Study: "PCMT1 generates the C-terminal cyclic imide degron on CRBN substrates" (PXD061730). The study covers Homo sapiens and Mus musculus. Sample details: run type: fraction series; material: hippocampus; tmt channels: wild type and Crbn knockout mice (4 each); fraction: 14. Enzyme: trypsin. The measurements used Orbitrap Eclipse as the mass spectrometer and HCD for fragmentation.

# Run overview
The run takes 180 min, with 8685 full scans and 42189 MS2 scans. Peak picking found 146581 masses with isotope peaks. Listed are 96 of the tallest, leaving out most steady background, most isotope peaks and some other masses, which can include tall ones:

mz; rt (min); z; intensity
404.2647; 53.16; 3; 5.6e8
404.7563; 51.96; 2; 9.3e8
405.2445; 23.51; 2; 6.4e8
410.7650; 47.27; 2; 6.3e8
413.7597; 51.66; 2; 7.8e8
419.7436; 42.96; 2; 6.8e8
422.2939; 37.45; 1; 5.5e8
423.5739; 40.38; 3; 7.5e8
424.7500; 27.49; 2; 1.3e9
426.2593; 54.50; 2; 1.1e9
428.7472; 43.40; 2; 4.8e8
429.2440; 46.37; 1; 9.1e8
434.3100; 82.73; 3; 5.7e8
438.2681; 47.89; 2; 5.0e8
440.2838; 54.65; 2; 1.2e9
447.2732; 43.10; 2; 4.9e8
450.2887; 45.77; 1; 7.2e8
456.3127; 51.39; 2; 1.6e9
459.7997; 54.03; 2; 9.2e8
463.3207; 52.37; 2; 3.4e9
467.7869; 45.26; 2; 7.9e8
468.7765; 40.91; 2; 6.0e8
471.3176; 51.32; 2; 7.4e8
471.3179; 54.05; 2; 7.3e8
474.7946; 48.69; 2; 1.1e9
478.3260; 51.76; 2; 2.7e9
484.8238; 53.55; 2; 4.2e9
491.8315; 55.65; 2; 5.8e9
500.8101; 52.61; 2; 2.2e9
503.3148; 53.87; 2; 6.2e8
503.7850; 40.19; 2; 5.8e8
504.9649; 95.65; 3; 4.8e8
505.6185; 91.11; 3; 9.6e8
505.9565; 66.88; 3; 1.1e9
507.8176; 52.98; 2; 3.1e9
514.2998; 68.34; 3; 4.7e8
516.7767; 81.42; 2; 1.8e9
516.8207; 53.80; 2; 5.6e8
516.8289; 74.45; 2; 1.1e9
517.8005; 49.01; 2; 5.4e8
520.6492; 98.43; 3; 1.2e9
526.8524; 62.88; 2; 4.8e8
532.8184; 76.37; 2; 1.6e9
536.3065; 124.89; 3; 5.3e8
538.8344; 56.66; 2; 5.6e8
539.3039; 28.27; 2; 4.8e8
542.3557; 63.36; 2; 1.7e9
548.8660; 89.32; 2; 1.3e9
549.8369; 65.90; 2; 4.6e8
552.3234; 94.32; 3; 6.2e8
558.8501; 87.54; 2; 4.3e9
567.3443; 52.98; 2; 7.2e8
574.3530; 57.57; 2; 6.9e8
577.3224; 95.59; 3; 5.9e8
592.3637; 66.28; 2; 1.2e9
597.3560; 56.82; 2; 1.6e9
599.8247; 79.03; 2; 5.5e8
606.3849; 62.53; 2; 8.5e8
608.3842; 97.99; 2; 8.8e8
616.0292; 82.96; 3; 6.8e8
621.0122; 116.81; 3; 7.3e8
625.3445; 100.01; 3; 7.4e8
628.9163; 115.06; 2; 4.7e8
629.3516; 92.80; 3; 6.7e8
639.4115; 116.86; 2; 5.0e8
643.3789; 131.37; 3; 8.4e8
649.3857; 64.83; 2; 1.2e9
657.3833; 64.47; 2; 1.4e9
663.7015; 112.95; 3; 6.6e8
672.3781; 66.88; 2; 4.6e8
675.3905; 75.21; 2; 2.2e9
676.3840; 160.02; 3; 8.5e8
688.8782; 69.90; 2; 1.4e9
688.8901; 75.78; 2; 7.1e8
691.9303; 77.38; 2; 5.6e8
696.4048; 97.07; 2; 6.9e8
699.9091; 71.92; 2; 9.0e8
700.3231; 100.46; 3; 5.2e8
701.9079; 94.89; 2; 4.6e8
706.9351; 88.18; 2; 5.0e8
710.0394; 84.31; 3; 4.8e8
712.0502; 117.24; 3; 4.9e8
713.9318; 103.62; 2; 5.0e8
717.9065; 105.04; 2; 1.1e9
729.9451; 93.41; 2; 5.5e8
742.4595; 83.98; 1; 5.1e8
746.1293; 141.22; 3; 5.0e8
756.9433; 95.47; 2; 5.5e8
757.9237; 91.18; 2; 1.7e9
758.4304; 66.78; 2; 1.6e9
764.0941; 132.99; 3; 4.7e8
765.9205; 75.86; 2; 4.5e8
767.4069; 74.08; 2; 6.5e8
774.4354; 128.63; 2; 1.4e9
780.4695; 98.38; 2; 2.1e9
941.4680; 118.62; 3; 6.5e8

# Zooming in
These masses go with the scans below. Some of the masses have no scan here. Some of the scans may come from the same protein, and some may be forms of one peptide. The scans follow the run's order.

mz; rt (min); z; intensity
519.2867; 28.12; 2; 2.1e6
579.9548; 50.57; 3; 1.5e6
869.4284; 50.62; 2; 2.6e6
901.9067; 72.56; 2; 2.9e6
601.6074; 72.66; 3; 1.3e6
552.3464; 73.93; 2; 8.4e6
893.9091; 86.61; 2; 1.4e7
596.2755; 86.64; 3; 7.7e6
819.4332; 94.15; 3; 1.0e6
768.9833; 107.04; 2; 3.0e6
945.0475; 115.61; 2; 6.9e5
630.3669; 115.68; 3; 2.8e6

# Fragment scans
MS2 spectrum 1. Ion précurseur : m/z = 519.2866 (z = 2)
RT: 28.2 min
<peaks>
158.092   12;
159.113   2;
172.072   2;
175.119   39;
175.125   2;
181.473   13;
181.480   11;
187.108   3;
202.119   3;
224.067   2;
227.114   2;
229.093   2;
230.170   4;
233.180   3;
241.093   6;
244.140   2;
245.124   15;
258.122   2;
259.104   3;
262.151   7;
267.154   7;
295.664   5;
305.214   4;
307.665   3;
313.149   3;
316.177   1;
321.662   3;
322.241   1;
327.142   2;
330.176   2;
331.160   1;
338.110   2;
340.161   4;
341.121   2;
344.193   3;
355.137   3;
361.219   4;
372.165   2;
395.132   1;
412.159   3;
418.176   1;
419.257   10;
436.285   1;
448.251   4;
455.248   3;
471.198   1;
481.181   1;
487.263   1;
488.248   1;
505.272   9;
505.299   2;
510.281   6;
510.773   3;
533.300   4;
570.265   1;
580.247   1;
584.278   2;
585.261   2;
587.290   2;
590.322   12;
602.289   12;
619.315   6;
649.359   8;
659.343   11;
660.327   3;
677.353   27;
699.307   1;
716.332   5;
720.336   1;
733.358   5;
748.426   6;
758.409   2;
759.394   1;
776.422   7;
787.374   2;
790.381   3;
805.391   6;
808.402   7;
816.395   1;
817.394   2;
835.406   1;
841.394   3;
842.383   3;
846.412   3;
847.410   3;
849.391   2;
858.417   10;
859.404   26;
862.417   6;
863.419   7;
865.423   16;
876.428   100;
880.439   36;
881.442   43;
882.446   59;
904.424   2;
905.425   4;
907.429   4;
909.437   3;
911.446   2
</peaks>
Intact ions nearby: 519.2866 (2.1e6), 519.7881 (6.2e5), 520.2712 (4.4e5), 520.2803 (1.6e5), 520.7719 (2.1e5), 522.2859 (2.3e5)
Annotation:
* 175.119 = y1 +R
* 262.151 = y2 +S
* 361.219 = y3 +V
* 448.251 = y4 +S
* 505.272 = y5 +G
* 619.315 = y6 +N
* 419.257 = b1 +(+304.21)-N
* 533.300 = b2 +N
* 590.322 = b3 +G
* 677.353 = b4 +S
* 776.422 = b5 +V
* 158.092 = y1-NH3
* 244.140 = y2-H2O
* 245.124 = y2-NH3
* 344.193 = y3-NH3
* 487.263 = y5-H2O
* 488.248 = y5-NH3
* 602.289 = y6-NH3
* 659.343 = b4-H2O
* 660.327 = b4-NH3
* 758.409 = b5-H2O
* 759.394 = b5-NH3
* 649.359 = a4
* 748.426 = a5
* 510.281 = precursor-H2O^2
* 510.773 = precursor-NH3^2
* 241.093 = int NGS-H2O
* 259.104 = int NGS
* 331.160 = int GSVS
* 305.214 = tag ion
Sequences that fit:
1) (+304.21)-NNGSVSR | 99%

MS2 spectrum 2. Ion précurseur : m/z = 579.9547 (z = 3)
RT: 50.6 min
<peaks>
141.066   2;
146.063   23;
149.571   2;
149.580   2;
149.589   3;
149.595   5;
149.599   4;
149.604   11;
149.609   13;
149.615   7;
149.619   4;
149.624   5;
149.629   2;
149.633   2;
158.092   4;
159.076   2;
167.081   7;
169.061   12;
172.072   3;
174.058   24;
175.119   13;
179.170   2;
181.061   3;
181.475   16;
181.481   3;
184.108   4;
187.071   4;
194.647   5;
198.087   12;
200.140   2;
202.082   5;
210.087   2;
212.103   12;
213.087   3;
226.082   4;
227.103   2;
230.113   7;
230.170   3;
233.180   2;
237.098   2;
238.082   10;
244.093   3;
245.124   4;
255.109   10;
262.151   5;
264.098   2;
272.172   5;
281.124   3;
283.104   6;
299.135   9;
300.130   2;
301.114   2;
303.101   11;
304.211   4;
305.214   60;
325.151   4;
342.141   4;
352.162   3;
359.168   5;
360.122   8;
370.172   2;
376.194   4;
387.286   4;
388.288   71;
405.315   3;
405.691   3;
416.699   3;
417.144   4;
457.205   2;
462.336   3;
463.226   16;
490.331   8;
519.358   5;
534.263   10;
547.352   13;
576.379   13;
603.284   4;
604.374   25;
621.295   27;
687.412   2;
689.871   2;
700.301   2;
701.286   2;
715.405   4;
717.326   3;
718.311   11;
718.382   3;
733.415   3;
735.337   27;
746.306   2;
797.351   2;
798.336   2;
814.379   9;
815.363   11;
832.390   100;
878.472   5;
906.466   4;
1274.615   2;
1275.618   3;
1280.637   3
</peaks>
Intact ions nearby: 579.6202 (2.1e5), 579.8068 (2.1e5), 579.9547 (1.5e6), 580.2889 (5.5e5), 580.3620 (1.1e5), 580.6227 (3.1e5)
Annotation:
* 175.119 = y1 +R
* 262.151 = y2 +S
* 376.194 = y3 +N
* 463.226 = y4 +S
* 534.263 = y5 +A
* 621.295 = y6 +S
* 735.337 = y7 +N
* 832.390 = y8 +P
* 416.699 = y8^2
* 689.871 = y11^2 +GGK(+304.21)
* 718.382 = y12^2 +G
* 174.058 = b1 +(+42.01)-M
* 303.101 = b2 +E
* 360.122 = b3 +G
* 417.144 = b4 +G
* 906.466 = b6 +GK(+304.21)
* 158.092 = y1-NH3
* 245.124 = y2-NH3
* 359.168 = y3-NH3
* 603.284 = y6-H2O
* 717.326 = y7-H2O
* 718.311 = y7-NH3
* 814.379 = y8-H2O
* 815.363 = y8-NH3
* 146.063 = a1
* 878.472 = a6
* 141.066 = int SA-H2O
* 159.076 = int SA
* 169.061 = int EG-H2O
* 172.072 = int GGG
* 184.108 = int PN-CO
* 187.071 = int EG
* 202.082 = int NS
* 212.103 = int PN
* 226.082 = int EGG-H2O
* 244.093 = int EGG
* 281.124 = int PNS-H2O
* 299.135 = int PNS
* 301.114 = int EGGG
* 370.172 = int PNSA
* 457.205 = int PNSAS
* 462.336 = int GK(+304.21)-CO
* 490.331 = int GK(+304.21)
* 547.352 = int GGK(+304.21)
* 604.374 = int GGGK(+304.21)
* 305.214 = tag ion
Sequences that fit:
1) (+42.01)-MEGGGK(+304.21)PNSASNSR | 99%

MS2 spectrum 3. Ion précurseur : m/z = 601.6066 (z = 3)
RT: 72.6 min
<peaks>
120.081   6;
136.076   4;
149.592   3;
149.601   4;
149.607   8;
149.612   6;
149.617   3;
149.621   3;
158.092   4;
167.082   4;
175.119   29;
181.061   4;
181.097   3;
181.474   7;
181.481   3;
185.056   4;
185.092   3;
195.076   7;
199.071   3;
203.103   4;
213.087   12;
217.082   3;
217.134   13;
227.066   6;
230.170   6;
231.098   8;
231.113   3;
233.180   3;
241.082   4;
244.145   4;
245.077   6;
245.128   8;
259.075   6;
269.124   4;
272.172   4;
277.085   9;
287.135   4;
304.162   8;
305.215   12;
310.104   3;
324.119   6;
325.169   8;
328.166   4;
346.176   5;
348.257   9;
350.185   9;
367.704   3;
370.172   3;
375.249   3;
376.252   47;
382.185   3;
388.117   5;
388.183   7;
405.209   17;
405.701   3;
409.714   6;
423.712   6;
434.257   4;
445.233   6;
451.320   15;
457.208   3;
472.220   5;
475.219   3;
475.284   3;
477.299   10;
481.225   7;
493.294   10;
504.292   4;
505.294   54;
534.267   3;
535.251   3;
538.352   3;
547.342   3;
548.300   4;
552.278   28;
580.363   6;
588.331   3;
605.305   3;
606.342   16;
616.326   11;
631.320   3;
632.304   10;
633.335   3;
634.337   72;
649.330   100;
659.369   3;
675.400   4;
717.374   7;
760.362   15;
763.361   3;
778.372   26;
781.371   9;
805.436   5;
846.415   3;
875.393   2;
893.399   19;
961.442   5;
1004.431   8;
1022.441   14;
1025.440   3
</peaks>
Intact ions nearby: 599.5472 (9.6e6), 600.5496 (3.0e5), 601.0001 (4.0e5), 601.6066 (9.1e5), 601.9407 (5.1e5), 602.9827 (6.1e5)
Annotation:
* 175.119 = y1 +R
* 304.162 = y2 +E
* 405.209 = y3 +T
* 552.278 = y4 +F
* 649.330 = y5 +P
* 325.169 = y5^2
* 778.372 = y6 +E
* 893.399 = y7 +D
* 1022.441 = y8 +E
* 376.252 = b1 +(+304.21)-A
* 505.294 = b2 +E
* 634.337 = b3 +E
* 781.371 = b4 +M(+15.99)
* 1025.440 = b6 +ED
* 158.092 = y1-NH3
* 287.135 = y2-NH3
* 388.183 = y3-NH3
* 534.267 = y4-H2O
* 535.251 = y4-NH3
* 631.320 = y5-H2O
* 632.304 = y5-NH3
* 760.362 = y6-H2O
* 875.393 = y7-H2O
* 1004.431 = y8-H2O
* 616.326 = b3-H2O
* 717.374 = b4-CH4SO
* 763.361 = b4-H2O
* 846.415 = b5-CH4SO
* 961.442 = b6-CH4SO
* 348.257 = a1
* 477.299 = a2
* 606.342 = a3
* 203.103 = int TE-CO
* 213.087 = int TE-H2O
* 217.082 = int ED-CO
* 217.134 = int PF-CO
* 227.066 = int ED-H2O
* 231.098 = int TE
* 245.077 = int ED
* 245.128 = int PF
* 259.075 = int EM(+15.99)-H2O
* 277.085 = int EM(+15.99)
* 328.166 = int PFT-H2O
* 346.176 = int PFT
* 475.219 = int EPFT
* 120.081 = imm(F)
* 305.215 = tag ion
Sequences that fit:
1) (+304.21)-AEEM(+15.99)EDEPFTER | 99%

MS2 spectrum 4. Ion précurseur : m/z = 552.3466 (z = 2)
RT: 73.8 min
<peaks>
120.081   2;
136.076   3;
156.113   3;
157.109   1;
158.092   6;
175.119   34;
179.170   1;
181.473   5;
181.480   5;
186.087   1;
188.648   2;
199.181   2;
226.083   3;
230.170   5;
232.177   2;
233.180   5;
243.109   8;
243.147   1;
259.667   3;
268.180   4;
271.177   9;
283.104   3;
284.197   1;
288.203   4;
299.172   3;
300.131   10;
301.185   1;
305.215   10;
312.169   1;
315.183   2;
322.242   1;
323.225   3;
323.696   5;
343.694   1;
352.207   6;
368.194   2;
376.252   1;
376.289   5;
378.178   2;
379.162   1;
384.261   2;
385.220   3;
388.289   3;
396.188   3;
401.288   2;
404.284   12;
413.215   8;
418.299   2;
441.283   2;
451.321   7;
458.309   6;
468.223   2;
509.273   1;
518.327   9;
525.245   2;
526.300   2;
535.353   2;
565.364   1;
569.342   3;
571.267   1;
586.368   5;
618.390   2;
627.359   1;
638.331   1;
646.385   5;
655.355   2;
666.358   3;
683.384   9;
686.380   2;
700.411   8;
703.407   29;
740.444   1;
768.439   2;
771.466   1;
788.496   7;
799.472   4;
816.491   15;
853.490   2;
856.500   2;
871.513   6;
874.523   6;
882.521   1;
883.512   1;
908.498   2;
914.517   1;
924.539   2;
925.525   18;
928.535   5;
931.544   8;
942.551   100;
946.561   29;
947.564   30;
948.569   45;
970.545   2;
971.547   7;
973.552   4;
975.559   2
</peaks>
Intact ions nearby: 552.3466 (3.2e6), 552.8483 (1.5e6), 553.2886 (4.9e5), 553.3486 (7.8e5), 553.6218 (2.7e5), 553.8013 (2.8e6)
Annotation:
* 175.119 = y1 +R
* 288.203 = y2 +I
* 401.288 = y3 +L
* 458.309 = y4 +G
* 586.368 = y5 +Q
* 700.411 = y6 +N
* 404.284 = b1 +(+304.21)-V
* 518.327 = b2 +N
* 646.385 = b3 +Q
* 703.407 = b4 +G
* 816.491 = b5 +L
* 157.109 = y1-H2O
* 158.092 = y1-NH3
* 271.177 = y2-NH3
* 384.261 = y3-NH3
* 441.283 = y4-NH3
* 569.342 = y5-NH3
* 683.384 = y6-NH3
* 686.380 = b4-NH3
* 376.289 = a1
* 618.390 = a3
* 788.496 = a5
* 284.197 = int GLI
* 299.172 = int QGL
* 300.131 = int NQG
* 413.215 = int NQGL
* 305.215 = tag ion
Sequences that fit:
1) (+304.21)-VNQGLIR | 99%

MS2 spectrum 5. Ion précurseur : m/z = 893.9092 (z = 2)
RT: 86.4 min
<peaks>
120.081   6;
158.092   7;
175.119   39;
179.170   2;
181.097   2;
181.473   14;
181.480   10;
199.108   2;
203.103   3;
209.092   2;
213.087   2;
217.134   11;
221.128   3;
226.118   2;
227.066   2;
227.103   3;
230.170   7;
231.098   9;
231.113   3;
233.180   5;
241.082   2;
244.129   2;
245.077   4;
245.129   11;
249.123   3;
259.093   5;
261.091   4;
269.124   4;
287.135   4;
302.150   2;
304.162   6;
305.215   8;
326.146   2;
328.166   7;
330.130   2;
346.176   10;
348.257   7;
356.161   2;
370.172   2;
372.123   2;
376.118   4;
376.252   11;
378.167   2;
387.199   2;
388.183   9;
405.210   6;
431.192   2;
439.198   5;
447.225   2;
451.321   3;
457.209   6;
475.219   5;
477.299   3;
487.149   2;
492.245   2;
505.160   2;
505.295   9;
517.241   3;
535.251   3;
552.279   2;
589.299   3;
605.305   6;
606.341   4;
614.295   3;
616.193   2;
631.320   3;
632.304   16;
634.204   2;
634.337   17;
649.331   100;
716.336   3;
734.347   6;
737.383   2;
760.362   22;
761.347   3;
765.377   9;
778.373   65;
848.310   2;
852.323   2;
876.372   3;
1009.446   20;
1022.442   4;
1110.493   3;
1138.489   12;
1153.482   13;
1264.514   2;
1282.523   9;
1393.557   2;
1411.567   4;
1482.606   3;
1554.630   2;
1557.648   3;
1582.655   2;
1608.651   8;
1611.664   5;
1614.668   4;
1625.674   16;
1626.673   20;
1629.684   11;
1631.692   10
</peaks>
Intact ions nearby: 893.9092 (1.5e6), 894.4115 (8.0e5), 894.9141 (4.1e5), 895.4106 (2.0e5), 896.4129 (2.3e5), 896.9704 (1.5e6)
Against scan 3, this peptide measures about 15.99 Da lighter. The peaks in common include scan 3's b3, y1, y2, y3, y4, y5, y6 and y8. Moved by the same mass: scan 3's b4 to 765.377, b6 to 1009.446.
Annotation:
* 175.119 = y1 +R
* 304.162 = y2 +E
* 405.210 = y3 +T
* 552.279 = y4 +F
* 649.331 = y5 +P
* 778.373 = y6 +E
* 1022.442 = y8 +ED
* 1153.482 = y9 +M
* 1282.523 = y10 +E
* 1411.567 = y11 +E
* 376.252 = b1 +(+304.21)-A
* 505.295 = b2 +E
* 634.337 = b3 +E
* 765.377 = b4 +M
* 1009.446 = b6 +ED
* 1138.489 = b7 +E
* 158.092 = y1-NH3
* 287.135 = y2-NH3
* 387.199 = y3-H2O
* 388.183 = y3-NH3
* 535.251 = y4-NH3
* 631.320 = y5-H2O
* 632.304 = y5-NH3
* 760.362 = y6-H2O
* 761.347 = y6-NH3
* 876.372 = y7-NH3
* 1264.514 = y10-H2O
* 1393.557 = y11-H2O
* 348.257 = a1
* 477.299 = a2
* 606.341 = a3
* 737.383 = a4
* 1110.493 = a7
* 199.108 = int EP-CO
* 203.103 = int TE-CO
* 209.092 = int EP-H2O
* 213.087 = int TE-H2O
* 217.134 = int PF-CO
* 221.128 = int FT-CO
* 227.066 = int ED-H2O
* 227.103 = int EP
* 231.098 = int TE
* 231.113 = int FT-H2O
* 241.082 = int EE-H2O
* 245.077 = int ED
* 245.129 = int PF
* 249.123 = int FT
* 259.093 = int EE
* 261.091 = int EM
* 328.166 = int PFT-H2O
* 346.176 = int PFT
* 376.118 = int MED
* 378.167 = int FTE
* 475.219 = int EPFT
* 505.160 = int EMED
* 120.081 = imm(F)
* 305.215 = tag ion
Sequences that fit:
1) (+304.21)-AEEMEDEPFTER | 99%

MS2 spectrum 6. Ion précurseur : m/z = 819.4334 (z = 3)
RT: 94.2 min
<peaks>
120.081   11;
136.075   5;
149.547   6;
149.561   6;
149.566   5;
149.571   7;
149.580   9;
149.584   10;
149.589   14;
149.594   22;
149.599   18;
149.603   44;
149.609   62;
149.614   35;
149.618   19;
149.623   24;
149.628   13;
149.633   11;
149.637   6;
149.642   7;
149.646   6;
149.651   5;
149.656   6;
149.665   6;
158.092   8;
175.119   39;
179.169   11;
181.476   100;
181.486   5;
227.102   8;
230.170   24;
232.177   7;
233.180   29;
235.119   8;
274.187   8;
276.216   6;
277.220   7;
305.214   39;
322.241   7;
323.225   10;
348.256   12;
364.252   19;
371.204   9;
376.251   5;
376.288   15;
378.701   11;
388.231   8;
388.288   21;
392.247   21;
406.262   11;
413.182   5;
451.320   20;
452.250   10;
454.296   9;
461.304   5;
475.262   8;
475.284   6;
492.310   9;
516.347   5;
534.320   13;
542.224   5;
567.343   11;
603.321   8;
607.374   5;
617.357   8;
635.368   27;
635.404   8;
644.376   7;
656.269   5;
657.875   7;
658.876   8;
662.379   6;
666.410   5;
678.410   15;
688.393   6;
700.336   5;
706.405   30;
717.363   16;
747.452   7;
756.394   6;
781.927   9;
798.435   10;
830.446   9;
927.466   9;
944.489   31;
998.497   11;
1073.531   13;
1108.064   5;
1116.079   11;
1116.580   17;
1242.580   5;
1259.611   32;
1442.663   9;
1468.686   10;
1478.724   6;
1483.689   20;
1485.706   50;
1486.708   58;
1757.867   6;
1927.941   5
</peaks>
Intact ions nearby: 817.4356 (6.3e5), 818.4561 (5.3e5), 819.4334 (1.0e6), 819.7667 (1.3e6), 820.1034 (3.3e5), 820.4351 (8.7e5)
Annotation:
* 175.119 = y1 +R
* 274.187 = y2 +V
* 388.231 = y3 +N
* 475.262 = y4 +S
* 603.321 = y5 +Q
* 717.363 = y6 +N
* 830.446 = y7 +L
* 944.489 = y8 +N
* 1073.531 = y9 +E
* 1259.611 = y10 +W
* 1485.706 = y12 +PE
* 392.247 = b1 +(+304.21)-S
* 158.092 = y1-NH3
* 371.204 = y3-NH3
* 700.336 = y6-NH3
* 927.466 = y8-NH3
* 1242.580 = y10-NH3
* 1468.686 = y12-NH3
* 475.284 = b2-CH4SO
* 364.252 = a1
* 413.182 = int PEW
* 542.224 = int PEWE
* 656.269 = int PEWEN
* 305.214 = tag ion
* 1486.708 = y12 isotope
Sequences that fit:
1) (+304.21)-SM(+15.99)K(+304.21)PEWENLNQSNVR | 99%

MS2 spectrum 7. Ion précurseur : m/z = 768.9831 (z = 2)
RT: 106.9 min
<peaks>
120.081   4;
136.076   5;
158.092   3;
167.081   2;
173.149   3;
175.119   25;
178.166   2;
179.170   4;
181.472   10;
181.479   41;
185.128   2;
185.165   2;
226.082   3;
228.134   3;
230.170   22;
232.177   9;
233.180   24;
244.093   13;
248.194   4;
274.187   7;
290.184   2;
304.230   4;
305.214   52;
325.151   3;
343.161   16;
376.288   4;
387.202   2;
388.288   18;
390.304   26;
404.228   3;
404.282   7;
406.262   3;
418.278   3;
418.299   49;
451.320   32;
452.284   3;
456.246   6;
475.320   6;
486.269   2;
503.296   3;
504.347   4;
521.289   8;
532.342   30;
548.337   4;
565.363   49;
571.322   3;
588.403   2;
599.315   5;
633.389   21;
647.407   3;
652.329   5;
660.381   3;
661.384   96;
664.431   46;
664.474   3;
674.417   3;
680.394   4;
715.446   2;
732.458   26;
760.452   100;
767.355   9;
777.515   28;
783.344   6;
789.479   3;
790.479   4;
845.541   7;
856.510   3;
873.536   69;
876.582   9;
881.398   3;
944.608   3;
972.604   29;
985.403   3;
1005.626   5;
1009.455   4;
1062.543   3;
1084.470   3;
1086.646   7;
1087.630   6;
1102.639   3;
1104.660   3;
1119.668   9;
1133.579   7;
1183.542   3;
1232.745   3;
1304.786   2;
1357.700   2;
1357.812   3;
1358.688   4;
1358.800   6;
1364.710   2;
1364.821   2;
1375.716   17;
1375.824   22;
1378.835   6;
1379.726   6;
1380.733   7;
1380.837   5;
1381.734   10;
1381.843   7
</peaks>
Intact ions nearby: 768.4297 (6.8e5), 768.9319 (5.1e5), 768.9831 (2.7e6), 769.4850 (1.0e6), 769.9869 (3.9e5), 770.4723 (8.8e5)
Annotation:
* 451.320 = y1 +K(+304.21)
* 565.363 = y2 +N
* 664.431 = y3 +V
* 777.515 = y4 +I
* 876.582 = y5 +V
* 1005.626 = y6 +E
* 1119.668 = y7 +N
* 418.299 = b1 +(+304.21)-L
* 532.342 = b2 +N
* 661.384 = b3 +E
* 760.452 = b4 +V
* 873.536 = b5 +I
* 972.604 = b6 +V
* 1086.646 = b7 +N
* 548.337 = y2-NH3
* 647.407 = y3-NH3
* 1102.639 = y7-NH3
* 856.510 = b5-NH3
* 390.304 = a1
* 504.347 = a2
* 633.389 = a3
* 732.458 = a4
* 845.541 = a5
* 944.608 = a6
* 226.082 = int NE-H2O
* 244.093 = int NE
* 325.151 = int NEV-H2O
* 343.161 = int NEV
* 456.246 = int NEVI
* 305.214 = tag ion
Sequences that fit:
1) (+304.21)-LNEVIVNK(+304.21) | 99%

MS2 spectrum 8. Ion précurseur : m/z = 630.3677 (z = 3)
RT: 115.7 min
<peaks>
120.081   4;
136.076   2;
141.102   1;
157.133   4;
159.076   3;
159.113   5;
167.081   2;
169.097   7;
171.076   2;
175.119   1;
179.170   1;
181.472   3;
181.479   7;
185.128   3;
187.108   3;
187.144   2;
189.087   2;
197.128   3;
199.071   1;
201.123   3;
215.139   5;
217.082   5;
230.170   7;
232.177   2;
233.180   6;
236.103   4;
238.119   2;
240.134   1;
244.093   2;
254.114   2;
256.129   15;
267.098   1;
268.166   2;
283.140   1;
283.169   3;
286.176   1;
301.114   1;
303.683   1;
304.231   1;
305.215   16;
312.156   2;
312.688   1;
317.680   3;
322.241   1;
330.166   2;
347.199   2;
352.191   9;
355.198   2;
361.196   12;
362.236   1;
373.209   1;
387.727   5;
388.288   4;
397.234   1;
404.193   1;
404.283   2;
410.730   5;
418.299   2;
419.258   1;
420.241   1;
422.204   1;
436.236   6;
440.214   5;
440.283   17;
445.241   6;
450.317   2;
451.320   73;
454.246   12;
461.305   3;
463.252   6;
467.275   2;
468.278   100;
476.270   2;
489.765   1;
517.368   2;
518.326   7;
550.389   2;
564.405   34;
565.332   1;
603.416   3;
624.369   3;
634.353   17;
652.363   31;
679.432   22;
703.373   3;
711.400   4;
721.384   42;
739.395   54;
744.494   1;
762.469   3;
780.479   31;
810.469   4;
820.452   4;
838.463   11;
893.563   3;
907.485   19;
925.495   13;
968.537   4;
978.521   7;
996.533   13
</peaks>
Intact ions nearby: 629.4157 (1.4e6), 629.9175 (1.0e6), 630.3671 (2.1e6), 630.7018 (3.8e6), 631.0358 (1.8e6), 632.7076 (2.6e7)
Annotation:
* 451.320 = y1 +K(+304.21)
* 564.405 = y2 +I
* 679.432 = y3 +D
* 780.479 = y4 +T
* 893.563 = y5 +I
* 468.278 = b1 +(+304.21)-Y
* 565.332 = b2 +P
* 652.363 = b3 +S
* 739.395 = b4 +S
* 838.463 = b5 +V
* 925.495 = b6 +S
* 996.533 = b7 +A
* 762.469 = y4-H2O
* 634.353 = b3-H2O
* 721.384 = b4-H2O
* 820.452 = b5-H2O
* 907.485 = b6-H2O
* 978.521 = b7-H2O
* 440.283 = a1
* 711.400 = a4
* 810.469 = a5
* 968.537 = a7
* 624.369 = precursor-H2O^3
* 157.133 = int AI-CO
* 159.076 = int SA
* 159.113 = int SV-CO
* 169.097 = int SV-H2O
* 185.128 = int AI
* 187.108 = int SV
* 187.144 = int IT-CO
* 189.087 = int TD-CO
* 197.128 = int IT-H2O
* 199.071 = int TD-H2O
* 215.139 = int IT
* 217.082 = int TD
* 268.166 = int AIT-H2O
* 286.176 = int AIT
* 312.156 = int ITD-H2O
* 330.166 = int ITD
* 373.209 = int SAIT
* 136.076 = imm(Y)
* 305.215 = tag ion
Sequences that fit:
1) (+304.21)-YPSSVSAITDIK(+304.21) | 99%

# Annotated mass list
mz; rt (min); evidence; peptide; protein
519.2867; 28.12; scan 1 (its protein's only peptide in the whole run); (+304.21)-NNGSVSR; Igsf11 (rests on one peptide)
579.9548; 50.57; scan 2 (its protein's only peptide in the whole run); (+42.01)-MEGGGK(+304.21)PNSASNSR; Hcn1 (rests on one peptide)
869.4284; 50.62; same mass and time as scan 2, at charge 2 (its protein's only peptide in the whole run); (+42.01)-MEGGGK(+304.21)PNSASNSR; Hcn1 (rests on one peptide)
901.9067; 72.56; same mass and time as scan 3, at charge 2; (+304.21)-AEEM(+15.99)EDEPFTER; Thrap3
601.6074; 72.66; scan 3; (+304.21)-AEEM(+15.99)EDEPFTER; Thrap3
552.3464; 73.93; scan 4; (+304.21)-VNQGLIR; Ptpa
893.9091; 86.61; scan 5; (+304.21)-AEEMEDEPFTER; Thrap3
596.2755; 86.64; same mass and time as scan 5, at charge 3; (+304.21)-AEEMEDEPFTER; Thrap3
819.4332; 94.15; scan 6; (+304.21)-SM(+15.99)K(+304.21)PEWENLNQSNVR; Slc12a5
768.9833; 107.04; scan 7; (+304.21)-LNEVIVNK(+304.21); Slc12a5 (or a close relative)
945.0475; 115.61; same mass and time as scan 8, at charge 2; (+304.21)-YPSSVSAITDIK(+304.21); Armc8
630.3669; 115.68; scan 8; (+304.21)-YPSSVSAITDIK(+304.21); Armc8

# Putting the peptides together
- Scans 6 and 7: 2 peptides of Solute carrier family 12 member 5 (Slc12a5, Q91V14). These scans cover residues 1056-1070 and 1078-1085 of its 1138 residues. 1 of the peptides could also come from a close relative.